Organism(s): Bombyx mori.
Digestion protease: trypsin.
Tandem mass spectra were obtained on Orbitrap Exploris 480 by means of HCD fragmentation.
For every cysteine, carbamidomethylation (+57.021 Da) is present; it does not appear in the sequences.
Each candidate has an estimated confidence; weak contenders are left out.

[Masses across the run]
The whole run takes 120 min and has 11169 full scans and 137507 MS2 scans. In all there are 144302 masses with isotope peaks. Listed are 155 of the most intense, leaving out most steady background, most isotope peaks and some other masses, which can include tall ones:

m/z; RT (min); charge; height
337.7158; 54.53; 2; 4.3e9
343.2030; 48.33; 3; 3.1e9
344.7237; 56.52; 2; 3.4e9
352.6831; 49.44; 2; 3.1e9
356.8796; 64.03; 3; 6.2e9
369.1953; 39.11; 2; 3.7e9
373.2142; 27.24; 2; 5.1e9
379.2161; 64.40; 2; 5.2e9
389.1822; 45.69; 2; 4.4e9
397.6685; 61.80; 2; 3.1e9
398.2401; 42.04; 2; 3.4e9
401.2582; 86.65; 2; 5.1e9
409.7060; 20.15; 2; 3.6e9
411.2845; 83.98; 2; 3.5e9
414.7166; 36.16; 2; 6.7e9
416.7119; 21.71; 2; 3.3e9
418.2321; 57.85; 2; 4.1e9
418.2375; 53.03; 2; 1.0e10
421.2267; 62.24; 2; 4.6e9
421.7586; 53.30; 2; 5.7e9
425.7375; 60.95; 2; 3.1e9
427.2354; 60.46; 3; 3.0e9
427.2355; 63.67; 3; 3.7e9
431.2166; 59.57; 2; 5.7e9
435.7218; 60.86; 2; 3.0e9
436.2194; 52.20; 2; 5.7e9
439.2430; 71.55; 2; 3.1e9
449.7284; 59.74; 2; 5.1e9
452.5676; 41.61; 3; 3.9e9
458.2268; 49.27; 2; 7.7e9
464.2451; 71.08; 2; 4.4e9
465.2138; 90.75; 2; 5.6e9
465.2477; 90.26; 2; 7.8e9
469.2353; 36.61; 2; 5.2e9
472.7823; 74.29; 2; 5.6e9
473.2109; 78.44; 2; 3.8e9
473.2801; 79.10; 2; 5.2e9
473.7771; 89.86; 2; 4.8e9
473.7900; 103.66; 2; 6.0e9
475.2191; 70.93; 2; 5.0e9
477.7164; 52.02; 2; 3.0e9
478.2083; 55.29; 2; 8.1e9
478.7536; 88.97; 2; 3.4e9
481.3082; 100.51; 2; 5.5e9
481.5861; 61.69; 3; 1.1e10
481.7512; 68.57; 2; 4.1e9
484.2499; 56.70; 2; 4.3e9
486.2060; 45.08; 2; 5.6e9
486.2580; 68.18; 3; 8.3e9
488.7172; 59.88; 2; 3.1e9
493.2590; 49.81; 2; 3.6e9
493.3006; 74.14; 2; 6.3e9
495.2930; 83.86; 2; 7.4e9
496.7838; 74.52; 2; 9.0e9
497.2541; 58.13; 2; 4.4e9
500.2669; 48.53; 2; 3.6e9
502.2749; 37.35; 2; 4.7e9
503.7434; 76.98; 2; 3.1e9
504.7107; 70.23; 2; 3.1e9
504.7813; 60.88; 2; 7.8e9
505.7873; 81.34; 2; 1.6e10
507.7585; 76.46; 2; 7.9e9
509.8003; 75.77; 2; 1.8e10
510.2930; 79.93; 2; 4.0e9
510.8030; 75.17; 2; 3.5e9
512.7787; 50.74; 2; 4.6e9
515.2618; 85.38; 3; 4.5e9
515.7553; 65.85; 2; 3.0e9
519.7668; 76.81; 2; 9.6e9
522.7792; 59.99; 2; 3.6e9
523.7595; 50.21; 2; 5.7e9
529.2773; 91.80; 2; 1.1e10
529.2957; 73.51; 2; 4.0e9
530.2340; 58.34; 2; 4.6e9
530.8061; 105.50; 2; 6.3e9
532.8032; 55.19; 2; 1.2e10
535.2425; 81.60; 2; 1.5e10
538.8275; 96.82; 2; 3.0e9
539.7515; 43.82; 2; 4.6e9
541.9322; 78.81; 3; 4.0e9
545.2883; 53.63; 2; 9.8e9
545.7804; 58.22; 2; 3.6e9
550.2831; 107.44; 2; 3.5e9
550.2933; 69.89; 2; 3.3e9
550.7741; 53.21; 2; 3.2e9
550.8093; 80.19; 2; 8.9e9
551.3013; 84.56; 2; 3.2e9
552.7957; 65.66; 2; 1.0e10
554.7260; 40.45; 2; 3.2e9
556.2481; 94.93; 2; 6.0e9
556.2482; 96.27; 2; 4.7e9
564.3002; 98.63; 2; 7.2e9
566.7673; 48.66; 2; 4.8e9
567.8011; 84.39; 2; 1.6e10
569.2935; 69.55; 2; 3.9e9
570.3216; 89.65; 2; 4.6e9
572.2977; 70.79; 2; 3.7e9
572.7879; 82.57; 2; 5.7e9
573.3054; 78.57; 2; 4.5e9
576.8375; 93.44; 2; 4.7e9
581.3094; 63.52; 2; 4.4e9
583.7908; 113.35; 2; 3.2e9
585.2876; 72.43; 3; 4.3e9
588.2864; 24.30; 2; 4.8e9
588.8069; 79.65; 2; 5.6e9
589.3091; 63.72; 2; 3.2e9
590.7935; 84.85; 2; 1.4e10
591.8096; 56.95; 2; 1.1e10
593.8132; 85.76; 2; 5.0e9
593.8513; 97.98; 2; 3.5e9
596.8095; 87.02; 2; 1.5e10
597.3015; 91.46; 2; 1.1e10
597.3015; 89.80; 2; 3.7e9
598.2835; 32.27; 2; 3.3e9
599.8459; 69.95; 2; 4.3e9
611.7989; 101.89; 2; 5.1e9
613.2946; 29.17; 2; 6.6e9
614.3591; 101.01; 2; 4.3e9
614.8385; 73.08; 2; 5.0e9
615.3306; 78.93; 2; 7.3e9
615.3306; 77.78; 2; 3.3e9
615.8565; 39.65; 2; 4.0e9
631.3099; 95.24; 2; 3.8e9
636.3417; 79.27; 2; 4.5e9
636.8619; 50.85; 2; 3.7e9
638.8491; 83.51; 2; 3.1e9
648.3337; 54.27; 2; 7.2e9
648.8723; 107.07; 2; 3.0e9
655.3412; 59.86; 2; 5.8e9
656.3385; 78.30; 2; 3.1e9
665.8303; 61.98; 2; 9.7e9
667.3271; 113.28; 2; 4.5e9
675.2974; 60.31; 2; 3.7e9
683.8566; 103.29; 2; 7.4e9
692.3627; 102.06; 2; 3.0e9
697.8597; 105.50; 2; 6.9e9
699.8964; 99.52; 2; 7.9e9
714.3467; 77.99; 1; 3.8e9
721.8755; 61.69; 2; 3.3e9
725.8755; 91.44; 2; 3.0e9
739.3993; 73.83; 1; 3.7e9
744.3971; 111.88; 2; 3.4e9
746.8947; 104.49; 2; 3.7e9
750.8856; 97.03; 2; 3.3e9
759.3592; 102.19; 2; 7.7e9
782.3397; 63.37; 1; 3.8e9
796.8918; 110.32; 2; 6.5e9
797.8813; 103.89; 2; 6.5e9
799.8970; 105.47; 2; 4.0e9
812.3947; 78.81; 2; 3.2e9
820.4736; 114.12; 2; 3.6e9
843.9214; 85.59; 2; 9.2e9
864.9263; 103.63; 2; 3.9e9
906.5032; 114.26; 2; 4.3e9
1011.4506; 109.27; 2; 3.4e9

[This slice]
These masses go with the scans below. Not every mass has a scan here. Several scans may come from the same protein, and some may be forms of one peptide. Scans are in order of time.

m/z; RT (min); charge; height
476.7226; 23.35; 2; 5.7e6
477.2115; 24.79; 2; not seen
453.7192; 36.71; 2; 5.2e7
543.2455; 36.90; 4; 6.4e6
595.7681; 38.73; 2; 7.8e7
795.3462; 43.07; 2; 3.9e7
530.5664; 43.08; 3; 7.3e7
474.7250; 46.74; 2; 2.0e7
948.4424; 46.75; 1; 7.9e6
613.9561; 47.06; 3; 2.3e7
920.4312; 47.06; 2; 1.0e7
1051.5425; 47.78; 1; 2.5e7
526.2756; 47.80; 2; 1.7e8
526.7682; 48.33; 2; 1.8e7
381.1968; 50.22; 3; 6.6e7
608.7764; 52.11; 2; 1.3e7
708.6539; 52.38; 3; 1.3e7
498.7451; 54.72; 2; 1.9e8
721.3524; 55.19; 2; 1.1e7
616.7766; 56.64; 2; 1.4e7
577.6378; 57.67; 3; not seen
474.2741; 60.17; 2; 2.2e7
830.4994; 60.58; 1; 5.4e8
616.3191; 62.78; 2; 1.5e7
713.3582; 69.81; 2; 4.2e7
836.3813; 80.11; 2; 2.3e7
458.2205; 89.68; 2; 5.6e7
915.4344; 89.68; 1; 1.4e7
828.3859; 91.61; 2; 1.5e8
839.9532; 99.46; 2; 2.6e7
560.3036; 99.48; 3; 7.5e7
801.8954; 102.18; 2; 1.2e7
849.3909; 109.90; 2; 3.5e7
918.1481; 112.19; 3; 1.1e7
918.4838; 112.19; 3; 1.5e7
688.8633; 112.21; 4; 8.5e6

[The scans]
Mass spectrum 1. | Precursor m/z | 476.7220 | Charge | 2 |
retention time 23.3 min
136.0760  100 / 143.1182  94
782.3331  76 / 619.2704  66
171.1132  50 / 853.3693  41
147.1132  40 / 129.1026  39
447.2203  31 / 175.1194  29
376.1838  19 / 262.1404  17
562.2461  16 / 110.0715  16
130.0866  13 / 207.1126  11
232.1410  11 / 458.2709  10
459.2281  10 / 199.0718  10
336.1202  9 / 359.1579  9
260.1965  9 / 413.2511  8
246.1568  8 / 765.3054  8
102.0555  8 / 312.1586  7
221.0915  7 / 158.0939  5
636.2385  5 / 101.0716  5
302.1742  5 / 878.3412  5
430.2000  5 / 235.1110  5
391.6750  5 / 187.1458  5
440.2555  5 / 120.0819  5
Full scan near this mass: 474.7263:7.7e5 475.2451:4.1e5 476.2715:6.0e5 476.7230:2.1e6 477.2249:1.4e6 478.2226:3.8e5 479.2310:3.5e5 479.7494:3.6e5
Candidates, best first:
1. VAYGDANDK (prob. 0.99)
Source protein: 30K protein 9 (692452, H9J4M5)
Fragment ions:
  147.1132 y1 +K
  262.1404 y2 +D
  376.1838 y3 +N
  447.2203 y4 +A
  562.2461 y5 +D
  619.2704 y6 +G
  782.3331 y7 +Y
  853.3693 y8 +A
  171.1132 b2 +VA
  129.1026 y1-H2O
  130.0866 y1-NH3
  359.1579 y3-NH3
  765.3054 y7-NH3
  143.1182 a2
  221.0915 internal YG
  336.1202 internal YGD
  136.0760 immonium Y

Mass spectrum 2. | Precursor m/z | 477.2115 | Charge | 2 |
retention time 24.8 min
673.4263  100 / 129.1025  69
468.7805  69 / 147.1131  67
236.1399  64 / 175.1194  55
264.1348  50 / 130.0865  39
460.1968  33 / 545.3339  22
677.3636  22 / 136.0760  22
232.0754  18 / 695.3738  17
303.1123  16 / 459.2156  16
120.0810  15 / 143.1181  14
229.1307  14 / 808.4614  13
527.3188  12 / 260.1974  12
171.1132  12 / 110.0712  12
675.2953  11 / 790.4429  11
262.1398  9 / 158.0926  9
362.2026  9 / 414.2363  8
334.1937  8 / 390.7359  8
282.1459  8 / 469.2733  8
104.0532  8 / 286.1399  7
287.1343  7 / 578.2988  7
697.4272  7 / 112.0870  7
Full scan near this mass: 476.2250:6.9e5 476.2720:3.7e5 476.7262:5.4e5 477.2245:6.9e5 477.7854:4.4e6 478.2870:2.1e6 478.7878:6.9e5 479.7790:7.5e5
Candidates, best first: none found

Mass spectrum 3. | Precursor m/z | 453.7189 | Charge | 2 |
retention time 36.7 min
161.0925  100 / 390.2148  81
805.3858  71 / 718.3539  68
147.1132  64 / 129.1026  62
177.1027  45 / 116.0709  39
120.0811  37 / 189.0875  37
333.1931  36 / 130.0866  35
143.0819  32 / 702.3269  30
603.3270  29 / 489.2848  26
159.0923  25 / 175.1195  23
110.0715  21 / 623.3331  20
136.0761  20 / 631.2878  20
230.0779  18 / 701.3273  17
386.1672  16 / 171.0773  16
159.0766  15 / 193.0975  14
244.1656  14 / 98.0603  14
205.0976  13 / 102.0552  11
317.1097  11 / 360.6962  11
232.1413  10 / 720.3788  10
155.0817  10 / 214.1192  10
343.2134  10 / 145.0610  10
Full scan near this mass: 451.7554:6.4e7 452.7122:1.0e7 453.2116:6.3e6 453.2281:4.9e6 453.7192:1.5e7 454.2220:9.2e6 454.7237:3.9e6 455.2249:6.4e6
Candidates, best first:
1. TSDNVGWK (prob. 0.99)
Source protein: 30K protein 9 (692452, H9J4M5)
Fragment ions:
  147.1132 y1 +K
  333.1931 y2 +W
  390.2148 y3 +G
  489.2848 y4 +V
  603.3270 y5 +N
  718.3539 y6 +D
  805.3858 y7 +S
  189.0875 b2 +TS
  129.1026 y1-H2O
  130.0866 y1-NH3
  701.3273 y6-NH3
  171.0773 b2-H2O
  161.0925 a2
  214.1192 internal NV
  230.0779 internal DN
  317.1097 internal SDN
  386.1672 internal DNVG
  159.0923 immonium W

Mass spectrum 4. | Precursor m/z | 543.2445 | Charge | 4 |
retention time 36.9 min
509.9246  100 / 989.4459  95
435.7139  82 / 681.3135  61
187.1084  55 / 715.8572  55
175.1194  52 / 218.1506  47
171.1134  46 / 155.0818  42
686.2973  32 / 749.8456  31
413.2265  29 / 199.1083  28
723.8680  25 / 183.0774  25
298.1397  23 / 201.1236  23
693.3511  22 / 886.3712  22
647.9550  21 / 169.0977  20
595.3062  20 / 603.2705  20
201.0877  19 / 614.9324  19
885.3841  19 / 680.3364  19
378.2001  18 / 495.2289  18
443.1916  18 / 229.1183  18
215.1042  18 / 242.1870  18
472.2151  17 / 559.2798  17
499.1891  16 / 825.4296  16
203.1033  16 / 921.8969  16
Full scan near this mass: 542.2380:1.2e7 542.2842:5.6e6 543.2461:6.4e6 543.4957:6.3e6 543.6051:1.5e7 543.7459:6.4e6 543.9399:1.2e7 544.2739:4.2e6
Candidates, best first:
1. IDVDNDHGVYGDDRADTHR (prob. 0.99)
Source protein: 30K protein 9 (692452, H9J4M5)
Fragment ions:
  175.1194 y1 +R
  413.2265 y3 +TH
  378.2001 y6 2+ +RAD
  435.7139 y7 2+ +D
  603.2705 y10 2+ +YGD
  681.3135 y12 2+ +GV
  749.8456 y13 2+ +H
  921.8969 y16 2+ +DND
  614.9324 y16 3+
  647.9550 y17 3+ +V
  686.2973 y18 3+ +D
  229.1183 b2 +ID
  201.1236 a2

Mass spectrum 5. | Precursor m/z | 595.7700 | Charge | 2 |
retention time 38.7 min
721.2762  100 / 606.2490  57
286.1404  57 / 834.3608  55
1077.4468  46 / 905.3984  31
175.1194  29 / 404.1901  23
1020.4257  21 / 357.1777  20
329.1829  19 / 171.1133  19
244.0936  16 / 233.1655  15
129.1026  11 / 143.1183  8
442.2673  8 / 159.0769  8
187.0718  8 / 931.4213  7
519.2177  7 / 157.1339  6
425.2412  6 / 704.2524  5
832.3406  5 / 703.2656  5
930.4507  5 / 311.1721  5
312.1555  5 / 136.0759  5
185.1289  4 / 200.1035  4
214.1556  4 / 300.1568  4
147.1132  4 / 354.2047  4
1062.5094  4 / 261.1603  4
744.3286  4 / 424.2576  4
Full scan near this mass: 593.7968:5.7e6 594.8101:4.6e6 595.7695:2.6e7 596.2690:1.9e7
Candidates, best first:
1. LGDALDSDNDR (prob. 0.99)
Source protein: 30K protein 9 (692452, H9J4M5)
Fragment ions:
  175.1194 y1 +R
  404.1901 y3 +ND
  519.2177 y4 +D
  606.2490 y5 +S
  721.2762 y6 +D
  834.3608 y7 +L
  905.3984 y8 +A
  1020.4257 y9 +D
  1077.4468 y10 +G
  171.1133 b2 +LG
  286.1404 b3 +D
  357.1777 b4 +A
  703.2656 y6-H2O
  704.2524 y6-NH3
  143.1183 a2
  329.1829 a4
  157.1339 internal AL-CO
  159.0769 internal DA-CO
  185.1289 internal AL
  187.0718 internal DA
  244.0936 internal GDA
  300.1568 internal DAL

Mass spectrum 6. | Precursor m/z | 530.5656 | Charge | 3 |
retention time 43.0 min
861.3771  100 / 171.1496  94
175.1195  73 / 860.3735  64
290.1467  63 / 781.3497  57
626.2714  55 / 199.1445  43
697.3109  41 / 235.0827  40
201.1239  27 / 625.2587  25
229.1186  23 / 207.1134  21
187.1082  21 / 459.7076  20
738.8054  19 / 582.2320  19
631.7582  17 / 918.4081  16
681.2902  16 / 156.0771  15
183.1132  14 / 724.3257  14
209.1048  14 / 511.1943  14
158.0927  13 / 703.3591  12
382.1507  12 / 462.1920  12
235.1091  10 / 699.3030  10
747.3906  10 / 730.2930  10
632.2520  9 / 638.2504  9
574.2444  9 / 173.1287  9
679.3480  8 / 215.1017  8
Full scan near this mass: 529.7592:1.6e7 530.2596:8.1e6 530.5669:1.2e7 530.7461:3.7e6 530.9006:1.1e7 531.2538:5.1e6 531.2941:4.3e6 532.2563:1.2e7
Compared with scan 4, this peptide measures about 580.27 Da lighter. The peaks in common include that scan's b2 and y1. Shifted by that mass, divided by the ion's charge: that scan's y13 2+ to 459.7076 (y8 2+ here), y16 2+ to 631.7582 (y11 2+ here).
Candidates, best first:
1. IDVDNDHGVYGDDR (prob. 0.99)
Source protein: 30K protein 9 (692452, H9J4M5)
Fragment ions:
  175.1195 y1 +R
  290.1467 y2 +D
  462.1920 y4 +GD
  625.2587 y5 +Y
  724.3257 y6 +V
  781.3497 y7 +G
  918.4081 y8 +H
  459.7076 y8 2+
  574.2444 y10 2+ +ND
  631.7582 y11 2+ +D
  681.2902 y12 2+ +V
  738.8054 y13 2+ +D
  229.1186 b2 +ID
  158.0927 y1-NH3
  730.2930 y13-NH3 2+
  201.1239 a2

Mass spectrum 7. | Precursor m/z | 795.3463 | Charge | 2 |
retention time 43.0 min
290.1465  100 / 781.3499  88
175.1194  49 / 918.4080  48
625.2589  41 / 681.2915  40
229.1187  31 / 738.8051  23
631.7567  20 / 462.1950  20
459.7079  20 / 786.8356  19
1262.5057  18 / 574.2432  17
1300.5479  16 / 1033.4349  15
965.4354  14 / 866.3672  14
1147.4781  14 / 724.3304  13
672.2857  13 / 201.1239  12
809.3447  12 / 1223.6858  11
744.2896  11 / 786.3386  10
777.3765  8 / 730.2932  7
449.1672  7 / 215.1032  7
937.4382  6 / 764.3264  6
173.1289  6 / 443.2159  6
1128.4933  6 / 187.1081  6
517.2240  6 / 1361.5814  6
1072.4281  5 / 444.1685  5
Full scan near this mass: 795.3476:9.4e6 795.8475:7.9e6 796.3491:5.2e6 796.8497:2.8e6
Same neutral mass as scan 6, in a different charge state and at about the same time. The peaks in common include scan 6's y6, y7, y8, y8 2+, y10 2+, y11 2+, y12 2+ and y13 2+.
Candidates, best first:
1. IDVDNDHGVYGDDR (prob. 0.99)
Source protein: 30K protein 9 (692452, H9J4M5)
Fragment ions:
  175.1194 y1 +R
  290.1465 y2 +D
  462.1950 y4 +GD
  625.2589 y5 +Y
  724.3304 y6 +V
  781.3499 y7 +G
  918.4080 y8 +H
  459.7079 y8 2+
  1033.4349 y9 +D
  517.2240 y9 2+
  1147.4781 y10 +N
  574.2432 y10 2+
  1262.5057 y11 +D
  631.7567 y11 2+
  1361.5814 y12 +V
  681.2915 y12 2+
  738.8051 y13 2+ +D
  229.1187 b2 +ID
  443.2159 b4 +VD
  672.2857 b6 +ND
  809.3447 b7 +H
  866.3672 b8 +G
  965.4354 b9 +V
  1128.4933 b10 +Y
  1300.5479 b12 +GD
  764.3264 y7-NH3
  730.2932 y13-NH3 2+
  201.1239 a2
  937.4382 a9
  786.3386 prec-H2O 2+
  786.8356 prec-NH3 2+
  187.1081 internal DV-CO
  215.1032 internal DV

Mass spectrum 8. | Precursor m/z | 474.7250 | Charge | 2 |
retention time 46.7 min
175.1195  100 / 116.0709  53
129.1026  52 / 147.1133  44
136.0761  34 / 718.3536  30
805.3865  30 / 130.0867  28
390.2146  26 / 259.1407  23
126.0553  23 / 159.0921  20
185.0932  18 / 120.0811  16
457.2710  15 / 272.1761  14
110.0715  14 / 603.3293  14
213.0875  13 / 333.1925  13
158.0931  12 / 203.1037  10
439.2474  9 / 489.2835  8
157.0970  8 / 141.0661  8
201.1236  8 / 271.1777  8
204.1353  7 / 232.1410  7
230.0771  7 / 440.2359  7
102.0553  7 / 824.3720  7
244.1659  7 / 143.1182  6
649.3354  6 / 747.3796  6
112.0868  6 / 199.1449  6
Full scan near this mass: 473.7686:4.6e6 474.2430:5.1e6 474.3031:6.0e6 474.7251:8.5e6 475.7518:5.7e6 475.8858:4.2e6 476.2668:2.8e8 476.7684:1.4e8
Against scan 3, the neutral mass is about 42.01 Da heavier. Shared peaks include scan 3's y1, y2, y3, y4, y5, y6 and y7.
Candidates, best first:
1. [+42.0106]-TSDNVGWK (prob. 0.90)
Source protein: 30K protein 9 (692452, H9J4M5)
Fragment ions:
  147.1133 y1 +K
  333.1925 y2 +W
  390.2146 y3 +G
  489.2835 y4 +V
  603.3293 y5 +N
  718.3536 y6 +D
  805.3865 y7 +S
  129.1026 y1-H2O
  130.0867 y1-NH3
  213.0875 b2-H2O
  116.0709 a1
  203.1037 a2
  159.0921 immonium W

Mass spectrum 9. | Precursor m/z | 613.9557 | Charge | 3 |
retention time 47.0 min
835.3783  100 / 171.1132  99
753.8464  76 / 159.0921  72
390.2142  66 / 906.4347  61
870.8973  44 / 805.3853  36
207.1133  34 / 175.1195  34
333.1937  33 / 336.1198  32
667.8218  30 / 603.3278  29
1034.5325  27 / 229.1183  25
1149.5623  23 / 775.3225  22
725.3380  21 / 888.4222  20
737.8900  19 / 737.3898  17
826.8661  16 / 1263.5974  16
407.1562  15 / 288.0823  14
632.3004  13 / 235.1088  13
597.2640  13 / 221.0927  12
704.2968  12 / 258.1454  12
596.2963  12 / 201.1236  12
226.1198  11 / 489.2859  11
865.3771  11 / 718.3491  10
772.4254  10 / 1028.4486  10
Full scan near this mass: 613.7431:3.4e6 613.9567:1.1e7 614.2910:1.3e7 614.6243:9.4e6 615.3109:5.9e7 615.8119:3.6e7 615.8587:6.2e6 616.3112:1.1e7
Relative to scan 1, the neutral mass is about 887.42 Da heavier. The peaks in common include that scan's b2. Moved by the same mass: scan 1's y1 to 1034.5325 (y9 here), y2 to 1149.5623 (y10 here), y3 to 1263.5974 (y11 here).
Candidates, best first:
1. VAYGDANDKTSDNVGWK (prob. 0.99)
Source protein: 30K protein 9 (692452, H9J4M5)
Fragment ions:
  333.1937 y2 +WK
  390.2142 y3 +G
  489.2859 y4 +V
  603.3278 y5 +N
  718.3491 y6 +D
  805.3853 y7 +S
  906.4347 y8 +T
  1034.5325 y9 +K
  1149.5623 y10 +D
  1263.5974 y11 +N
  632.3004 y11 2+
  667.8218 y12 2+ +A
  725.3380 y13 2+ +D
  753.8464 y14 2+ +G
  835.3783 y15 2+ +Y
  870.8973 y16 2+ +A
  171.1132 b2 +VA
  888.4222 y8-H2O
  826.8661 y15-NH3 2+
  207.1133 internal AY-CO
  221.0927 internal YG
  235.1088 internal AY
  336.1198 internal YGD
  407.1562 internal AYGD
  159.0921 immonium W

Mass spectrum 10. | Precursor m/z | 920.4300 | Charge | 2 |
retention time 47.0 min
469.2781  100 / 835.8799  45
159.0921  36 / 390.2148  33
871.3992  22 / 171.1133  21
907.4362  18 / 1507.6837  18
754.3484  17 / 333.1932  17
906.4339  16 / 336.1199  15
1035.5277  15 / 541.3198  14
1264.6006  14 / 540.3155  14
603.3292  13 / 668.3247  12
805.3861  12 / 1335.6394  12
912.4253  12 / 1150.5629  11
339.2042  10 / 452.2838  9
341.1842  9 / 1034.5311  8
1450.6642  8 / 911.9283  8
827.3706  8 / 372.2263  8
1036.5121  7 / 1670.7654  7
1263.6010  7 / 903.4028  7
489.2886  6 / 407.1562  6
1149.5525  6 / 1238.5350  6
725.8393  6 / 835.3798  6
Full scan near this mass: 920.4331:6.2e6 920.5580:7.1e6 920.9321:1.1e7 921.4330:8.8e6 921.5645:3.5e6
Same neutral mass as scan 9, at another charge and at about the same time. Recurring here: scan 9's y4, y5, y7, y8, y9, y10, y11 and y15 2+.
Candidates, best first:
1. VAYGDANDKTSDNVGWK (prob. 0.99)
Source protein: 30K protein 9 (692452, H9J4M5)
Fragment ions:
  333.1932 y2 +WK
  390.2148 y3 +G
  489.2886 y4 +V
  603.3292 y5 +N
  805.3861 y7 +SD
  906.4339 y8 +T
  1034.5311 y9 +K
  1149.5525 y10 +D
  1263.6010 y11 +N
  835.3798 y15 2+
  171.1133 b2 +VA
  1450.6642 b14
  1507.6837 b15 +G
  754.3484 b15 2+
  911.9283 prec-NH3 2+
  336.1199 internal YGD
  407.1562 internal AYGD
  159.0921 immonium W
  907.4362 y8 isotope
  912.4253 prec-NH3 2+ isotope

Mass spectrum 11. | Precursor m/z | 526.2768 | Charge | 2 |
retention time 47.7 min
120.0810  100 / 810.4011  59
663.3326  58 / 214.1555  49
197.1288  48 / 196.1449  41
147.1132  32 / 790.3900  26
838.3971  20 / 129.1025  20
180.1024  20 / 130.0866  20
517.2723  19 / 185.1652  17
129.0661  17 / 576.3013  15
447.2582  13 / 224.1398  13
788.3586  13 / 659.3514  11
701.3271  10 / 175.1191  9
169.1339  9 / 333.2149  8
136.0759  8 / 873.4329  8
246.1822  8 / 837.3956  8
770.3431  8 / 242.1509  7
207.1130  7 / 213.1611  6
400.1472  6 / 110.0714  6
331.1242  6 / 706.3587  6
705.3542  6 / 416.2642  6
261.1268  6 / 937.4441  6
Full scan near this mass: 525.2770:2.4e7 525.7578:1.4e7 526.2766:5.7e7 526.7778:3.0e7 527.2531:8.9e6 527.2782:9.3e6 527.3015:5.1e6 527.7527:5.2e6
Candidates, best first:
1. QIFSENSVK (prob. 0.99)
Source protein: 30K protein 9 (692452, H9J4M5)
Fragment ions:
  147.1132 y1 +K
  246.1822 y2 +V
  333.2149 y3 +S
  447.2582 y4 +N
  576.3013 y5 +E
  663.3326 y6 +S
  810.4011 y7 +F
  242.1509 b2 +QI
  129.1025 y1-H2O
  130.0866 y1-NH3
  224.1398 b2-H2O
  701.3271 b6-H2O
  788.3586 b7-H2O
  214.1555 a2
  517.2723 prec-H2O 2+
  331.1242 internal SEN
  120.0810 immonium F

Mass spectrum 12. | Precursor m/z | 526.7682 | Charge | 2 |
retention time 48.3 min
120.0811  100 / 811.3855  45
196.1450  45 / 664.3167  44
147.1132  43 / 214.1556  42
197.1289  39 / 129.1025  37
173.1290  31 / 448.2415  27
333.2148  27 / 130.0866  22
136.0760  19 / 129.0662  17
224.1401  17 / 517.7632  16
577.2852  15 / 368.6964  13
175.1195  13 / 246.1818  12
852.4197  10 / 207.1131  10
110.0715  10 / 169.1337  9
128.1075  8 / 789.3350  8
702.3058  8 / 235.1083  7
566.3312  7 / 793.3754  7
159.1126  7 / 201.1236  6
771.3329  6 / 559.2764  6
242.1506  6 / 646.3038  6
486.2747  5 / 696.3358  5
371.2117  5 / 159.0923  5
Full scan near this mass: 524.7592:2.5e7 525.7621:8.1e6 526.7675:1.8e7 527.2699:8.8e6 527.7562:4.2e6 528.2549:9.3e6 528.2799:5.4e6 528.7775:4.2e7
Compared with scan 11, the neutral mass is about 0.98 Da heavier. Shared peaks include that scan's b2, y1, y2 and y3. Moved by the same mass: that scan's y4 to 448.2415, y5 to 577.2852, y6 to 664.3167, y7 to 811.3855.
Candidates, best first:
1. QIFSEN[+0.9840]SVK (prob. 0.99)
Source protein: 30K protein 9 (692452, H9J4M5)
Fragment ions:
  147.1132 y1 +K
  246.1818 y2 +V
  333.2148 y3 +S
  448.2415 y4 +N[+0.9840]
  577.2852 y5 +E
  664.3167 y6 +S
  811.3855 y7 +F
  242.1506 b2 +QI
  129.1025 y1-H2O
  130.0866 y1-NH3
  559.2764 y5-H2O
  646.3038 y6-H2O
  793.3754 y7-H2O
  224.1401 b2-H2O
  371.2117 b3-H2O
  702.3058 b6-H2O
  214.1556 a2
  517.7632 prec-H2O 2+
  207.1131 internal FS-CO
  235.1083 internal FS
  120.0811 immonium F

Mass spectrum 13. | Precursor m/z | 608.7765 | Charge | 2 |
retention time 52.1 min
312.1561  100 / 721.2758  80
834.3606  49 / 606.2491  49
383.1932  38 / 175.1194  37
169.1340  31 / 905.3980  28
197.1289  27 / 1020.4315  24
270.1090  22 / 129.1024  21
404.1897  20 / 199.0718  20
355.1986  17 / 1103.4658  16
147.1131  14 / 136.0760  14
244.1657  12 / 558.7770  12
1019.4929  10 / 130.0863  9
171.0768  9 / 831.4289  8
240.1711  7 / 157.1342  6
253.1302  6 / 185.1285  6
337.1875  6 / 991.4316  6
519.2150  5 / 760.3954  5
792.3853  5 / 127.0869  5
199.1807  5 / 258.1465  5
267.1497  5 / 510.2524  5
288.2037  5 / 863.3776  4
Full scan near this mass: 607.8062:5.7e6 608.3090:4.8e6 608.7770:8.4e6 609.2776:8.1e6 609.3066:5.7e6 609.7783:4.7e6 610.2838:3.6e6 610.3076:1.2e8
Relative to scan 5, this peptide measures about 26.01 Da heavier. Shared peaks include scan 5's y1, y3, y4, y5, y6, y7, y8 and y9. Shifted by that mass: that scan's b2 to 197.1289, b3 to 312.1561, b4 to 383.1932.
Candidates, best first:
1. [+26.0157]-LGDALDSDNDR (prob. 0.80)
Source protein: 30K protein 9 (692452, H9J4M5), if the peptide is right
Fragment ions:
  175.1194 y1 +R
  404.1897 y3 +ND
  519.2150 y4 +D
  606.2491 y5 +S
  721.2758 y6 +D
  834.3606 y7 +L
  905.3980 y8 +A
  1020.4315 y9 +D
  197.1289 b2 +[+26.0157]-LG
  312.1561 b3 +D
  383.1932 b4 +A
  169.1340 a2
  355.1986 a4
  157.1342 internal AL-CO
  185.1285 internal AL

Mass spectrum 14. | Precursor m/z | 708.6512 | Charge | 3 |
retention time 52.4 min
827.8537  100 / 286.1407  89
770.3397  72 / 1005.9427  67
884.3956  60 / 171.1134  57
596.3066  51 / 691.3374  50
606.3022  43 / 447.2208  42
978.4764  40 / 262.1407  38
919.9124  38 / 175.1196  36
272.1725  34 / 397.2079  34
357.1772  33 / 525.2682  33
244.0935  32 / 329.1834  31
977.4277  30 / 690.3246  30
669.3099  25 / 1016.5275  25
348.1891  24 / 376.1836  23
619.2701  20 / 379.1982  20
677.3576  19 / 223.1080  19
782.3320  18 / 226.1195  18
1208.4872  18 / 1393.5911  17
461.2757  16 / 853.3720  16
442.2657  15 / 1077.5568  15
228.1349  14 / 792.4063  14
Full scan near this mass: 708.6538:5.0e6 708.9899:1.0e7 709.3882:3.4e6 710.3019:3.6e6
Against scan 5, the neutral mass is about 933.41 Da heavier. Recurring here: scan 5's b2, b3 and b4.
Candidates, best first:
1. LGDALDSDNDRVAYGDANDK (prob. 0.90)
Source protein: 30K protein 9 (692452, H9J4M5)
Fragment ions:
  262.1407 y2 +DK
  376.1836 y3 +N
  447.2208 y4 +A
  619.2701 y6 +GD
  782.3320 y7 +Y
  853.3720 y8 +A
  669.3099 y12 2+
  770.3397 y14 2+ +SD
  827.8537 y15 2+ +D
  884.3956 y16 2+ +L
  919.9124 y17 2+ +A
  977.4277 y18 2+ +D
  1005.9427 y19 2+ +G
  171.1134 b2 +LG
  286.1407 b3 +D
  357.1772 b4 +A
  329.1834 a4
  244.0935 internal GDA

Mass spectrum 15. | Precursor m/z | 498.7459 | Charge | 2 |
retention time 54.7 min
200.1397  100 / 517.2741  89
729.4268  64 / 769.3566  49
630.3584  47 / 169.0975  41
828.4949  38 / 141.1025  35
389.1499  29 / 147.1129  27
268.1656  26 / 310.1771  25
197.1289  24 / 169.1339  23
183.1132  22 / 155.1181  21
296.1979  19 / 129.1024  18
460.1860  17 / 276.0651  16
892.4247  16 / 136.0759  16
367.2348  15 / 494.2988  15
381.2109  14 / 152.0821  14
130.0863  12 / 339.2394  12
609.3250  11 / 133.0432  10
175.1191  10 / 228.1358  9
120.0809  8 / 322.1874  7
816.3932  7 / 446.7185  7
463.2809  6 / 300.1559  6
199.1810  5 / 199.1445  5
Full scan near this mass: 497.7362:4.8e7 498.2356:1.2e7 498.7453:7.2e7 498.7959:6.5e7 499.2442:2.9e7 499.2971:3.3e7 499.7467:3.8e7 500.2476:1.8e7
Candidates, best first:
1. NICDLAYK (prob. 0.50)
2. NLCDLAYK (prob. 0.50)
The sequence fits with Ile and with Leu.
Source protein: 30K protein 9 (692452, H9J4M5)
Fragment ions (best match):
  147.1129 y1 +K
  310.1771 y2 +Y
  381.2109 y3 +A
  494.2988 y4 +L
  609.3250 y5 +D
  769.3566 y6 +C
  228.1358 b2 +NI
  129.1024 y1-H2O
  130.0863 y1-NH3
  200.1397 a2
  300.1559 internal DLA
  389.1499 internal ICD
  460.1860 internal CDLA
  133.0432 immonium C(cam)
  136.0759 immonium Y
Probably co-isolated: APVVLPSASR, charge 2, m/z 498.80; its peaks: b2 169.0975, y1 175.1191, b3 268.1656, b4 367.2348, y5 517.2741, y6 630.3584, y7 729.4268, y8 828.4949

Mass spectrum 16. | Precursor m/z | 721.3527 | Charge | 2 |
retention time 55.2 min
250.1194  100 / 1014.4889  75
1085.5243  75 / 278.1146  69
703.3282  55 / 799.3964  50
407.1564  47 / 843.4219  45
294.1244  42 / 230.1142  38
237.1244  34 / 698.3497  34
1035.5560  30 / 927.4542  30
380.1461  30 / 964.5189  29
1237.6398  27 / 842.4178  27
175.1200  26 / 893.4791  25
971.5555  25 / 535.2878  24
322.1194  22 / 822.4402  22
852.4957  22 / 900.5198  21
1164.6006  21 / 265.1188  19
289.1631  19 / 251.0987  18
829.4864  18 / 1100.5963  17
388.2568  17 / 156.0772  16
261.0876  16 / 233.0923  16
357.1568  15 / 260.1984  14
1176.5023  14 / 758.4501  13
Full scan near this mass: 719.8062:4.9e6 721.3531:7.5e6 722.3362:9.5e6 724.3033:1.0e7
Candidates, best first:
1. NYEAAASM[+15.9949]TVQLK (prob. 0.99)
Source protein: 30K protein 9 (692452, H9J4M5)
Fragment ions:
  260.1984 y2 +LK
  388.2568 y3 +Q
  822.4402 y7
  893.4791 y8 +A
  964.5189 y9 +A
  1035.5560 y10 +A
  1164.6006 y11 +E
  278.1146 b2 +NY
  407.1564 b3 +E
  829.4864 y8-CH4SO
  900.5198 y9-CH4SO
  971.5555 y10-CH4SO
  1100.5963 y11-CH4SO
  261.0876 b2-NH3
  250.1194 a2
  230.1142 internal AAS

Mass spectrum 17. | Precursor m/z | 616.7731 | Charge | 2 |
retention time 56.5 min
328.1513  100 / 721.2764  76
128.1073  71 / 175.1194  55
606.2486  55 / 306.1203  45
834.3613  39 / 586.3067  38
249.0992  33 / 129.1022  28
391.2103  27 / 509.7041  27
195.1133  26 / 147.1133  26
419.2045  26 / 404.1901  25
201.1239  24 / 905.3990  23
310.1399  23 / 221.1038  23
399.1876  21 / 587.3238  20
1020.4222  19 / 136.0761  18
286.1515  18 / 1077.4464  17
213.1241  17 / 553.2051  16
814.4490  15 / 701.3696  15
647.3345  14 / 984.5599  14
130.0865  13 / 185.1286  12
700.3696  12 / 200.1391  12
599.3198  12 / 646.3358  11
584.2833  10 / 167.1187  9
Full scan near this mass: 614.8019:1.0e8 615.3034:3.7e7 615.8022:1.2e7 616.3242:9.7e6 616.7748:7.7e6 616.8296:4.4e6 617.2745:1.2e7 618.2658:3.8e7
Relative to scan 5, the neutral mass is about 42.01 Da heavier. Shared peaks include that scan's y1, y3, y5, y6, y7, y8, y9 and y10. Moved by the same mass: scan 5's b2 to 213.1241, b3 to 328.1513, b4 to 399.1876.
Candidates, best first:
1. [+42.0106]-LGDALDSDNDR (prob. 0.85)
Source protein: 30K protein 9 (692452, H9J4M5)
Fragment ions:
  175.1194 y1 +R
  404.1901 y3 +ND
  606.2486 y5 +SD
  721.2764 y6 +D
  834.3613 y7 +L
  905.3990 y8 +A
  1020.4222 y9 +D
  1077.4464 y10 +G
  213.1241 b2 +[+42.0106]-LG
  328.1513 b3 +D
  399.1876 b4 +A
  195.1133 b2-H2O
  310.1399 b3-H2O
  128.1073 a1
  185.1286 a2

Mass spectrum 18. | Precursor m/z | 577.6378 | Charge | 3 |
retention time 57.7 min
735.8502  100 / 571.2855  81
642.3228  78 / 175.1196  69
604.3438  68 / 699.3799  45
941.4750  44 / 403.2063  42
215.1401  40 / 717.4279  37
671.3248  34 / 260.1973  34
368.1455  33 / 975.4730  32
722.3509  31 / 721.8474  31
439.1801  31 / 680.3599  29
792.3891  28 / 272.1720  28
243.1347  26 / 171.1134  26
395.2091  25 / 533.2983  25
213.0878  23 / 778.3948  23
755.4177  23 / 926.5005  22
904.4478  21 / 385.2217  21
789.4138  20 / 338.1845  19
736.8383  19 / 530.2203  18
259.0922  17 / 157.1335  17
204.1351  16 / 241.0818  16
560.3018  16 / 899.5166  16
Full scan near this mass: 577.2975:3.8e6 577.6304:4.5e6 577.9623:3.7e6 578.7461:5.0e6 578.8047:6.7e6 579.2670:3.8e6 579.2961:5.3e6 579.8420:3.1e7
Candidates, best first:
1. LEQPGAAHNLPDVAAAR at M+1 (prob. 0.60)
Source protein: Rho GTPase-activating protein 190 (A0A8R2M9L8), if the peptide is right
Fragment ions:
  175.1196 y1 +R
  699.3799 y7
  926.5005 y9 +NL
  680.3599 y14 2+
  243.1347 b2 +LE
  778.3948 b16 2+
  215.1401 a2

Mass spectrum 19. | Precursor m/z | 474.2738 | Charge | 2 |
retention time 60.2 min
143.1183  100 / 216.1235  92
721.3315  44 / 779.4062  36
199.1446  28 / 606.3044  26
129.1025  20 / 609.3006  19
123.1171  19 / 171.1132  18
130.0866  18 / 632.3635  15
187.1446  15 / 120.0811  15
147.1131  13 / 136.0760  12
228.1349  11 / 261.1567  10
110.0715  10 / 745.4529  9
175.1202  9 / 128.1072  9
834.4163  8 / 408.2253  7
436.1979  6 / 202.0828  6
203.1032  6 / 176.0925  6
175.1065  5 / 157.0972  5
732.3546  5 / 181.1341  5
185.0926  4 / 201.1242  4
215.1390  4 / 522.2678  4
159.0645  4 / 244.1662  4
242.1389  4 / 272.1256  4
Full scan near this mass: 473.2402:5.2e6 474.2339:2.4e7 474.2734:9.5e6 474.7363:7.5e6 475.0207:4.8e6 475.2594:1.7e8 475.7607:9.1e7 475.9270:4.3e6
Candidates, best first:
1. TTIGVDLTK (prob. 0.90)
Source protein: Zinc carboxypeptidase A 1 (A0A8R2MA89)
Fragment ions:
  147.1131 y1 +K
  632.3635 y6
  745.4529 y7 +I
  203.1032 b2 +TT
  129.1025 y1-H2O
  130.0866 y1-NH3
  185.0926 b2-H2O
  175.1065 a2
Probably co-isolated: GIGLSNFNK, charge 2, m/z 475.26; its peaks: b2 171.1132, b3 228.1349, y2 261.1567, y3 408.2253, y4 522.2678, y5 609.3006, y7 779.4062

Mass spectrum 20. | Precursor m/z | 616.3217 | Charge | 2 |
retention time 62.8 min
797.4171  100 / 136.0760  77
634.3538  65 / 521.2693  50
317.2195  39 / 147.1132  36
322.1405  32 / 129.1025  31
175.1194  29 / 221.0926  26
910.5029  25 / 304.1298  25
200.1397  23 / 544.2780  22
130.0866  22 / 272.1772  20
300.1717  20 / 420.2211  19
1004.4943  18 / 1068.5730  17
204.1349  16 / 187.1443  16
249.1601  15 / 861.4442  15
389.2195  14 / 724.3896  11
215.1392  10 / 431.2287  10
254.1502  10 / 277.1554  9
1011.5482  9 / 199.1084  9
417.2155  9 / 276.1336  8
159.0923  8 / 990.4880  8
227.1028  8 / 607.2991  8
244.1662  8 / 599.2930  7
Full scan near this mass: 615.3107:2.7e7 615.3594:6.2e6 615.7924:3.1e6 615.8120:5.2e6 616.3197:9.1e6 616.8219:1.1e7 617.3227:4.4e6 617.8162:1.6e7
Candidates, best first:
1. YGTLYITGTSR (prob. 0.99)
Source protein: Zinc carboxypeptidase A 1 (A0A8R2MA89)
Fragment ions:
  175.1194 y1 +R
  420.2211 y4 +GTS
  521.2693 y5 +T
  634.3538 y6 +I
  797.4171 y7 +Y
  910.5029 y8 +L
  1011.5482 y9 +T
  1068.5730 y10 +G
  221.0926 b2 +YG
  322.1405 b3 +T
  304.1298 b3-H2O
  417.2155 b4-H2O
  187.1443 internal TL-CO
  215.1392 internal TL
  249.1601 internal LY-CO
  277.1554 internal LY
  136.0760 immonium Y

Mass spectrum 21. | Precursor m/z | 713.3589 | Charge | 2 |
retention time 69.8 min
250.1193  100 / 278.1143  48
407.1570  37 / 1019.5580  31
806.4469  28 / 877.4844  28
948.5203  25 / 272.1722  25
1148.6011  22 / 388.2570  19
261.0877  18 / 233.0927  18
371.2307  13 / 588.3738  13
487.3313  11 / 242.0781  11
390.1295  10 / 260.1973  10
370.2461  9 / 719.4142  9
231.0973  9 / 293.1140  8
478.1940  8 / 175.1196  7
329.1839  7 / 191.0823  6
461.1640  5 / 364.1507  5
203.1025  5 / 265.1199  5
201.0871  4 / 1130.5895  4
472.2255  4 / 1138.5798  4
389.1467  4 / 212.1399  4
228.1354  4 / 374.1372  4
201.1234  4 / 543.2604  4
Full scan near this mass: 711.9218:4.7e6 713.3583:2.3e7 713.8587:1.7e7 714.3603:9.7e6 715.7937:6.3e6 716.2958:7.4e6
Relative to scan 16, this peptide measures about 15.99 Da lighter. Recurring here: scan 16's b2, b3, y2 and y3. Shifted by that mass: scan 16's y7 to 806.4469, y8 to 877.4844, y9 to 948.5203, y10 to 1019.5580, y11 to 1148.6011.
Candidates, best first:
1. NYEAAASMTVQLK (prob. 0.99)
Source protein: 30K protein 9 (692452, H9J4M5)
Fragment ions:
  260.1973 y2 +LK
  388.2570 y3 +Q
  588.3738 y5 +TV
  719.4142 y6 +M
  806.4469 y7 +S
  877.4844 y8 +A
  948.5203 y9 +A
  1019.5580 y10 +A
  1148.6011 y11 +E
  278.1143 b2 +NY
  407.1570 b3 +E
  478.1940 b4 +A
  370.2461 y3-H2O
  371.2307 y3-NH3
  1130.5895 y11-H2O
  261.0877 b2-NH3
  389.1467 b3-H2O
  390.1295 b3-NH3
  461.1640 b4-NH3
  250.1193 a2
  201.0871 internal EA
  201.1234 internal TV
  228.1354 internal VQ
  265.1199 internal YE-CO
  293.1140 internal YE
  329.1839 internal TVQ
  364.1507 internal YEA

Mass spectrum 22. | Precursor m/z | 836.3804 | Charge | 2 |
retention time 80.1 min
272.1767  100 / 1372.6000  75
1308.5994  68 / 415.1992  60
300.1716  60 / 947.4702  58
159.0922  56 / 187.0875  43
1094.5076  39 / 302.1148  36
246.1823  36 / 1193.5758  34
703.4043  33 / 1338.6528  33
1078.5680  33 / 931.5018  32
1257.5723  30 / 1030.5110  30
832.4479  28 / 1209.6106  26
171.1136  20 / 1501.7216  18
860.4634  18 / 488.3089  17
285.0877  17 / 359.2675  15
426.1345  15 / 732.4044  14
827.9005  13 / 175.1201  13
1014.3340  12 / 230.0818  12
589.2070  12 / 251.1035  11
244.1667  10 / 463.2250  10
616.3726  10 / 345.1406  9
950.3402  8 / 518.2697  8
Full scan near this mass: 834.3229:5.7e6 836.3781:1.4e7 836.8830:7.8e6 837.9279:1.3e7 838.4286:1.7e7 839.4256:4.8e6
Candidates, best first:
1. LWDYM[+15.9949]DESQEIVK (prob. 0.99)
Source protein: 30K protein 9 (692452, H9J4M5)
Fragment ions:
  246.1823 y2 +VK
  359.2675 y3 +I
  488.3089 y4 +E
  616.3726 y5 +Q
  703.4043 y6 +S
  832.4479 y7 +E
  947.4702 y8 +D
  1094.5076 y9 +M[+15.9949]
  1257.5723 y10 +Y
  1372.6000 y11 +D
  300.1716 b2 +LW
  415.1992 b3 +D
  1030.5110 y9-CH4SO
  1193.5758 y10-CH4SO
  1308.5994 y11-CH4SO
  272.1767 a2
  302.1148 internal WD
  345.1406 internal ESQ
  426.1345 internal DYM[+15.9949]
  159.0922 immonium W

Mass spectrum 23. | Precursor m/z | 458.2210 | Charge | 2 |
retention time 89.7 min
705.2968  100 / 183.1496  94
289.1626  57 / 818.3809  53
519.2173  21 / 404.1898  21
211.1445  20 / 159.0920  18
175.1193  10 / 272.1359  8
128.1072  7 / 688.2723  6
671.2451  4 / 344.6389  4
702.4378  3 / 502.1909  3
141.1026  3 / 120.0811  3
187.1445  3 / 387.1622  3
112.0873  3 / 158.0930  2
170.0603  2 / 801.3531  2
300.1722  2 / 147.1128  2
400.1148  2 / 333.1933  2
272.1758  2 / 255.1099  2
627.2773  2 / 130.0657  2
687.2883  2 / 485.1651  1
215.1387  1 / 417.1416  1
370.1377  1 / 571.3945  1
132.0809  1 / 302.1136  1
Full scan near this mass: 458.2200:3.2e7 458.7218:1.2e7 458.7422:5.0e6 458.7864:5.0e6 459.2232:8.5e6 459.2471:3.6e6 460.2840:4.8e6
Candidates, best first:
1. PLWDDNR (prob. 0.99)
Source protein: 30K protein 9 (692452, H9J4M5)
Fragment ions:
  175.1193 y1 +R
  289.1626 y2 +N
  404.1898 y3 +D
  519.2173 y4 +D
  705.2968 y5 +W
  818.3809 y6 +L
  211.1445 b2 +PL
  627.2773 b5 +WDD
  158.0930 y1-NH3
  272.1359 y2-NH3
  387.1622 y3-NH3
  502.1909 y4-NH3
  687.2883 y5-H2O
  688.2723 y5-NH3
  344.6389 y5-NH3 2+
  801.3531 y6-NH3
  183.1496 a2
  272.1758 internal LW-CO
  300.1722 internal LW
  302.1136 internal WD
  417.1416 internal WDD
  112.0873 immonium R-NH3
  159.0920 immonium W

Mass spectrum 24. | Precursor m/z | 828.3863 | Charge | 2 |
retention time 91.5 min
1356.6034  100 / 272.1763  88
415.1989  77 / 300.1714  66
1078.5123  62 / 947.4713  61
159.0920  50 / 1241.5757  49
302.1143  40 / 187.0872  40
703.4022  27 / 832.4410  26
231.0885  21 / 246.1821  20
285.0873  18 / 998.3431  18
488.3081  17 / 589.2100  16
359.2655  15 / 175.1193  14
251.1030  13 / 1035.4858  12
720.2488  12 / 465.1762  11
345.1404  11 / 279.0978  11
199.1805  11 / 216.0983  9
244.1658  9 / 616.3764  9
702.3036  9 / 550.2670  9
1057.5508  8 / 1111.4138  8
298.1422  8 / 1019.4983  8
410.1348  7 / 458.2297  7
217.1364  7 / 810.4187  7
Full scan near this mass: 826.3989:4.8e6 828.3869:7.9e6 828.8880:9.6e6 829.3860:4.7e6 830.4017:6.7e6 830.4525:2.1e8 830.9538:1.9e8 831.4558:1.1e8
Against scan 22, this peptide measures about 15.99 Da lighter. Recurring here: scan 22's b2, b3, y2, y3, y4, y6, y7 and y8. Moved by the same mass: scan 22's y9 to 1078.5123, y10 to 1241.5757, y11 to 1356.6034.
Candidates, best first:
1. LWDYMDESQEIVK (prob. 0.99)
Source protein: 30K protein 9 (692452, H9J4M5)
Fragment ions:
  246.1821 y2 +VK
  359.2655 y3 +I
  488.3081 y4 +E
  703.4022 y6 +SQ
  832.4410 y7 +E
  947.4713 y8 +D
  1078.5123 y9 +M
  1241.5757 y10 +Y
  1356.6034 y11 +D
  300.1714 b2 +LW
  415.1989 b3 +D
  272.1763 a2
  216.0983 internal SQ
  251.1030 internal DY-CO
  279.0978 internal DY
  302.1143 internal WD
  345.1404 internal ESQ
  458.2297 internal SQEI
  465.1762 internal WDY
  159.0920 immonium W

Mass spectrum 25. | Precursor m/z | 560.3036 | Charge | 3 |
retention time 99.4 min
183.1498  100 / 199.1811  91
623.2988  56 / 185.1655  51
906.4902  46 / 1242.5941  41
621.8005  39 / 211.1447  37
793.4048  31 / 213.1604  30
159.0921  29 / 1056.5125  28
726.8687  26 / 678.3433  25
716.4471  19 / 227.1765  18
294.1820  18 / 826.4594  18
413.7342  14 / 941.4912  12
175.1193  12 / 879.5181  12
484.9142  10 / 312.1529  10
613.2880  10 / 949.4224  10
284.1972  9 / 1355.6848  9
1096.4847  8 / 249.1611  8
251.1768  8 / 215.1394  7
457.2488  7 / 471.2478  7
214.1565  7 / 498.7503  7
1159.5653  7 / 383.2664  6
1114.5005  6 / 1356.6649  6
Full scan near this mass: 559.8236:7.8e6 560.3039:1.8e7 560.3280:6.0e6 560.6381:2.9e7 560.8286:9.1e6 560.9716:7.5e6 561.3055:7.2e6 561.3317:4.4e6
Candidates, best first:
1. LIPLWDDNRVYFK (prob. 0.99)
Source protein: 30K protein 9 (692452, H9J4M5)
Fragment ions:
  294.1820 y2 +FK
  457.2488 y3 +Y
  826.4594 y6 +NRV
  413.7342 y6 2+
  941.4912 y7 +D
  471.2478 y7 2+
  1056.5125 y8 +D
  1242.5941 y9 +W
  621.8005 y9 2+
  1355.6848 y10 +L
  678.3433 y10 2+
  726.8687 y11 2+ +P
  484.9142 y11 3+
  227.1765 b2 +LI
  613.2880 y9-NH3 2+
  199.1811 a2
  183.1498 internal IP-CO
  211.1447 internal IP
  159.0921 immonium W
Probably co-isolated: LVLGLPMYGR, charge 2, m/z 559.82; its peaks: y1 175.1193, b2 213.1604, b4 383.2664, y5 623.2988, y7 793.4048, y8 906.4902

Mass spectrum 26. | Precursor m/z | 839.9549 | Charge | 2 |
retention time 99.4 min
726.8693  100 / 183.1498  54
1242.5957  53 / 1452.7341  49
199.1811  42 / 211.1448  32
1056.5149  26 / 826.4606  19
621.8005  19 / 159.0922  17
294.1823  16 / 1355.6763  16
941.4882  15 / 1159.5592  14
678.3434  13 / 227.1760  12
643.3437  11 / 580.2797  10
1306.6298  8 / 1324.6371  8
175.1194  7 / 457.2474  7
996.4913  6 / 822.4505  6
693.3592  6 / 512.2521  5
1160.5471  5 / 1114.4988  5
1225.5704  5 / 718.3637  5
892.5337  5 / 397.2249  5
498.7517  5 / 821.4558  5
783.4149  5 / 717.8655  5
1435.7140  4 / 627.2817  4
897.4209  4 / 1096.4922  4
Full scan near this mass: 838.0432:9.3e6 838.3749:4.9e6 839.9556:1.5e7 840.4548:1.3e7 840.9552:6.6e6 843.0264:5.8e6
Same neutral mass as scan 25, at another charge and at about the same time. The peaks in common include that scan's y6, y7, y8, y9, y9 2+, y10, y10 2+ and y11 2+.
Candidates, best first:
1. LIPLWDDNRVYFK (prob. 0.99)
Source protein: 30K protein 9 (692452, H9J4M5)
Fragment ions:
  294.1823 y2 +FK
  457.2474 y3 +Y
  826.4606 y6 +NRV
  941.4882 y7 +D
  1056.5149 y8 +D
  1242.5957 y9 +W
  621.8005 y9 2+
  1355.6763 y10 +L
  678.3434 y10 2+
  1452.7341 y11 +P
  726.8693 y11 2+
  783.4149 y12 2+ +I
  227.1760 b2 +LI
  1225.5704 y9-NH3
  1435.7140 y11-NH3
  717.8655 y11-H2O 2+
  718.3637 y11-NH3 2+
  199.1811 a2
  183.1498 internal IP-CO
  211.1448 internal IP
  397.2249 internal PLW
  512.2521 internal PLWD
  627.2817 internal PLWDD
  159.0922 immonium W

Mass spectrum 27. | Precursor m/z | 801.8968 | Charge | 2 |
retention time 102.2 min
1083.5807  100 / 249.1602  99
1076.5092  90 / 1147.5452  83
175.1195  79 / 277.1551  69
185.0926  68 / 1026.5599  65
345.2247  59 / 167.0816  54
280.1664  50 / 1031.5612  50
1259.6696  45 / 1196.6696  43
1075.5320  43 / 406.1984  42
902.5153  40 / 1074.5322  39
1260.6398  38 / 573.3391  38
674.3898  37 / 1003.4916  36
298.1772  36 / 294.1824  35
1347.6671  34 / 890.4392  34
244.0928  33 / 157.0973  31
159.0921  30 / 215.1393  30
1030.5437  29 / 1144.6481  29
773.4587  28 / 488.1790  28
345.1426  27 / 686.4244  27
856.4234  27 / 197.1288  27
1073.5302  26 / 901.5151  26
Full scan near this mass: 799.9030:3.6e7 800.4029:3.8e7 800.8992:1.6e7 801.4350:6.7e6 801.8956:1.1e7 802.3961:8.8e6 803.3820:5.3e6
Candidates, best first: no confident match

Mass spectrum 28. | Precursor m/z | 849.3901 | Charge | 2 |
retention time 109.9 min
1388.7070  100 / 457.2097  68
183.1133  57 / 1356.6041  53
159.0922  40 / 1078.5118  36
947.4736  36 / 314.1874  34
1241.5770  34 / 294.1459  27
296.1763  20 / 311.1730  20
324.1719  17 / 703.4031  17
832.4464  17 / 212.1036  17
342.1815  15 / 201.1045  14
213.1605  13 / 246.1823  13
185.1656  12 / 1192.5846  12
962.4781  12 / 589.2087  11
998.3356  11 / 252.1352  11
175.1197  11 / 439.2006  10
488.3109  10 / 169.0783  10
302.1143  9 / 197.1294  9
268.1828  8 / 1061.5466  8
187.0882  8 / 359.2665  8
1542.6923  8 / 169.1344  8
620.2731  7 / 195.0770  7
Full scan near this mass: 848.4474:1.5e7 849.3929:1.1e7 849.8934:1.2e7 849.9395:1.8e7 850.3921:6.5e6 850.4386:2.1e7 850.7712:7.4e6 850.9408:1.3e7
Against scan 24, the neutral mass is about 42.01 Da heavier. Recurring here: that scan's y3, y4, y6, y7, y8, y9, y10 and y11. Moved by the same mass: scan 24's b2 to 342.1815, b3 to 457.2097.
Candidates, best first:
1. [+42.0106]-LWDYMDESQEIVK (prob. 0.85)
Source protein: 30K protein 9 (692452, H9J4M5)
Fragment ions:
  246.1823 y2 +VK
  359.2665 y3 +I
  488.3109 y4 +E
  703.4031 y6 +SQ
  832.4464 y7 +E
  947.4736 y8 +D
  1078.5118 y9 +M
  1241.5770 y10 +Y
  1356.6041 y11 +D
  1542.6923 y12 +W
  342.1815 b2 +[+42.0106]-LW
  457.2097 b3 +D
  620.2731 b4 +Y
  324.1719 b2-H2O
  439.2006 b3-H2O
  314.1874 a2
  185.1656 internal IV-CO
  213.1605 internal IV
  302.1143 internal WD
  159.0922 immonium W

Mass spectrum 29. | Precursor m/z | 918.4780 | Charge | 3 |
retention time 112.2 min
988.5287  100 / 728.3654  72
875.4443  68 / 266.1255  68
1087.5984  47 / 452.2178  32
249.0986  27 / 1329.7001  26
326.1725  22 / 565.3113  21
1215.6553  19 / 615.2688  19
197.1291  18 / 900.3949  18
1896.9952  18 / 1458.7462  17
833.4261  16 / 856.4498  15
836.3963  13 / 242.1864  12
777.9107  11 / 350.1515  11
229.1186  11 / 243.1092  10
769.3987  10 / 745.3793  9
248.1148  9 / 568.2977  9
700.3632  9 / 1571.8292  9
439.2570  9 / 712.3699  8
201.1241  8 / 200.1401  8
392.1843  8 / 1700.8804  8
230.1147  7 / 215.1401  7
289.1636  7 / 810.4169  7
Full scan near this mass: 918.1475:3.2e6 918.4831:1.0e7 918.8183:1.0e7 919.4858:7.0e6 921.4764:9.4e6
Candidates, best first:
1. HQWYLKPVELENQVLFYIYNR at M+1 (prob. 0.99)
Source protein: 30K protein 9 (692452, H9J4M5)
Fragment ions:
  289.1636 y2 +NR
  565.3113 y4 +IY
  875.4443 y6 +FY
  988.5287 y7 +L
  1087.5984 y8 +V
  1215.6553 y9 +Q
  1329.7001 y10 +N
  1458.7462 y11 +E
  1571.8292 y12 +L
  1700.8804 y13 +E
  1896.9952 y15 +PV
  266.1255 b2 +HQ
  615.2688 b4 +WY
  856.4498 b6 +LK
  712.3699 b11 2+
  769.3987 b12 2+ +N
  833.4261 b13 2+ +Q
  777.9107 y12-NH3 2+
  248.1148 b2-H2O
  249.0986 b2-NH3
  197.1291 internal PV
  201.1241 internal VE-CO
  229.1186 internal VE
  242.1864 internal LK
  243.1092 internal NQ
  326.1725 internal PVE
  350.1515 internal WY
  439.2570 internal PVEL
  568.2977 internal PVELE

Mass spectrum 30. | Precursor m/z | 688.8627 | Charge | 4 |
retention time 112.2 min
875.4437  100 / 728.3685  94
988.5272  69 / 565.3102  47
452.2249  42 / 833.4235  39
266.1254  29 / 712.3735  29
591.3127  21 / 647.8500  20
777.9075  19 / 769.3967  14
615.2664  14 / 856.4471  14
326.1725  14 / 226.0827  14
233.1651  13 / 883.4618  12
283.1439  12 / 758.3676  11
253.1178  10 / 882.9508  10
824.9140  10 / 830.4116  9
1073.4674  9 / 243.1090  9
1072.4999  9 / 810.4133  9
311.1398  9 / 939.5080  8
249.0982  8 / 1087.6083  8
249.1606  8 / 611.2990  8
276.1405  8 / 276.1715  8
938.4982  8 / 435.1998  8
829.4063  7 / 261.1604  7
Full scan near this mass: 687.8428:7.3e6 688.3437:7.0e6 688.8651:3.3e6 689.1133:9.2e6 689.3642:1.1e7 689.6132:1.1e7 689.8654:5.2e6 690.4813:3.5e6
Candidates, best first:
1. HQWYLKPVELENQVLFYIYNR (prob. 0.99)
Source protein: 30K protein 9 (692452, H9J4M5)
Fragment ions:
  452.2249 y3 +YNR
  565.3102 y4 +I
  728.3685 y5 +Y
  875.4437 y6 +F
  988.5272 y7 +L
  1087.6083 y8 +V
  266.1254 b2 +HQ
  615.2664 b4 +WY
  856.4471 b6 +LK
  591.3127 b9 2+ +PVE
  647.8500 b10 2+ +L
  712.3735 b11 2+ +E
  769.3967 b12 2+ +N
  833.4235 b13 2+ +Q
  882.9508 b14 2+ +V
  939.5080 b15 2+ +L
  435.1998 y3-NH3
  777.9075 y12-NH3 2+
  249.0982 b2-NH3
  824.9140 b13-NH3 2+
  233.1651 internal LF-CO
  243.1090 internal NQ
  261.1604 internal LF
  283.1439 internal FY-CO
  311.1398 internal FY
  326.1725 internal PVE

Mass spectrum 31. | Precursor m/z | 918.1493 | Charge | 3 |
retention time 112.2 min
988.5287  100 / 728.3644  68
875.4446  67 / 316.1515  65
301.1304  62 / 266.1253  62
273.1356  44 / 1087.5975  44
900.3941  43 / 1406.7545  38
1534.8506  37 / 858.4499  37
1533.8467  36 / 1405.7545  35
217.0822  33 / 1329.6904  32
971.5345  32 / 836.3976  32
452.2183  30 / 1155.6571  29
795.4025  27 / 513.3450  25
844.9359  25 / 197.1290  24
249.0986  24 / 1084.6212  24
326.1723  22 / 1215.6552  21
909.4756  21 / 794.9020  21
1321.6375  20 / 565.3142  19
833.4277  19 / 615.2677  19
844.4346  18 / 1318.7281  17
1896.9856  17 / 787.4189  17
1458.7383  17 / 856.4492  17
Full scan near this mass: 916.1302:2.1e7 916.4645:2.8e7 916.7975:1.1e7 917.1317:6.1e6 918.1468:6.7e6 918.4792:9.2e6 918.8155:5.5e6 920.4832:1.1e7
Same neutral mass as scan 30, in a different charge state and at about the same time. Shared peaks include scan 30's b2, b4, b6, b13 2+, y4, y6, y7 and y8.
Candidates, best first:
1. HQWYLKPVELENQVLFYIYNR (prob. 0.99)
Source protein: 30K protein 9 (692452, H9J4M5)
Fragment ions:
  565.3142 y4
  875.4446 y6 +FY
  988.5287 y7 +L
  1087.5975 y8 +V
  1215.6552 y9 +Q
  1329.6904 y10 +N
  1458.7383 y11 +E
  1896.9856 y15
  266.1253 b2 +HQ
  615.2677 b4 +WY
  728.3644 b5 +L
  856.4492 b6 +K
  833.4277 b13 2+
  249.0986 b2-NH3
  197.1290 internal PV
  326.1723 internal PVE

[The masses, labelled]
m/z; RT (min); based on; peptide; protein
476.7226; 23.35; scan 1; VAYGDANDK; 30K protein 9 (H9J4M5)
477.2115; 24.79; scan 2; unknown; -
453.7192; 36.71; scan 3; TSDNVGWK; 30K protein 9 (H9J4M5)
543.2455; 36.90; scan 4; IDVDNDHGVYGDDRADTHR; 30K protein 9 (H9J4M5)
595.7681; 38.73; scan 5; LGDALDSDNDR; 30K protein 9 (H9J4M5)
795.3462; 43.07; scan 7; IDVDNDHGVYGDDR; 30K protein 9 (H9J4M5)
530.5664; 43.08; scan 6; IDVDNDHGVYGDDR; 30K protein 9 (H9J4M5)
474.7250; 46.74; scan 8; [+42.0106]-TSDNVGWK; 30K protein 9 (H9J4M5)
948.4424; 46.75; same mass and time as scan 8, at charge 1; [+42.0106]-TSDNVGWK; 30K protein 9 (H9J4M5)
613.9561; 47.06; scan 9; VAYGDANDKTSDNVGWK; 30K protein 9 (H9J4M5)
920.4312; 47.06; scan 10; VAYGDANDKTSDNVGWK; 30K protein 9 (H9J4M5)
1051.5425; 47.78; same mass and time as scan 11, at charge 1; QIFSENSVK; 30K protein 9 (H9J4M5)
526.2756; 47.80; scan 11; QIFSENSVK; 30K protein 9 (H9J4M5)
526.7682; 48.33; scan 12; QIFSEN[+0.9840]SVK; 30K protein 9 (H9J4M5)
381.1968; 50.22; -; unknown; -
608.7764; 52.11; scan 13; [+26.0157]-LGDALDSDNDR (uncertain); 30K protein 9 (H9J4M5), if the peptide is right
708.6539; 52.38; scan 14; LGDALDSDNDRVAYGDANDK; 30K protein 9 (H9J4M5)
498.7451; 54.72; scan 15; NICDLAYK (I or L uncertain); 30K protein 9 (H9J4M5)
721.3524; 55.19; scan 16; NYEAAASM[+15.9949]TVQLK; 30K protein 9 (H9J4M5)
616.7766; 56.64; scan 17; [+42.0106]-LGDALDSDNDR; 30K protein 9 (H9J4M5)
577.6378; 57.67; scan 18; LEQPGAAHNLPDVAAAR at M+1 (uncertain); Rho GTPase-activating protein 190 (A0A8R2M9L8), if the peptide is right
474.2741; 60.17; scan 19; TTIGVDLTK; Zinc carboxypeptidase A 1 (A0A8R2MA89)
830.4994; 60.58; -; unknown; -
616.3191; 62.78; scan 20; YGTLYITGTSR; Zinc carboxypeptidase A 1 (A0A8R2MA89)
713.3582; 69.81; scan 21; NYEAAASMTVQLK; 30K protein 9 (H9J4M5)
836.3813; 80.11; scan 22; LWDYM[+15.9949]DESQEIVK; 30K protein 9 (H9J4M5)
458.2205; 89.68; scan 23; PLWDDNR; 30K protein 9 (H9J4M5)
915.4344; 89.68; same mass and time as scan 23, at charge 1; PLWDDNR; 30K protein 9 (H9J4M5)
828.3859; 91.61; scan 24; LWDYMDESQEIVK; 30K protein 9 (H9J4M5)
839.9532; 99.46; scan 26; LIPLWDDNRVYFK; 30K protein 9 (H9J4M5)
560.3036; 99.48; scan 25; LIPLWDDNRVYFK; 30K protein 9 (H9J4M5)
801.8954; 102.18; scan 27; unknown; -
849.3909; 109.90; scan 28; [+42.0106]-LWDYMDESQEIVK; 30K protein 9 (H9J4M5)
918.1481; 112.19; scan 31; HQWYLKPVELENQVLFYIYNR; 30K protein 9 (H9J4M5)
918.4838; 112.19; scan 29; HQWYLKPVELENQVLFYIYNR at M+1; 30K protein 9 (H9J4M5)
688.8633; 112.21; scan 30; HQWYLKPVELENQVLFYIYNR; 30K protein 9 (H9J4M5)

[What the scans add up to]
- Scans 1, 3, 4, 5, 6, 7, 8, 9, 10, 11, 12, 14, 15, 16, 17, 21, 22, 23, 24, 25, 26, 28, 29, 30 and 31: 14 peptides of 30K protein 9 (692452, H9J4M5). These scans cover residues 46-58, 80-100, 109-117, 129-169 and 185-224 of its 266 residues. Scan 13 may belong here too.
- Scans 19 and 20: 2 peptides of Zinc carboxypeptidase A 1 (A0A8R2MA89). These scans cover residues 240-248 and 338-348 of its 415 residues.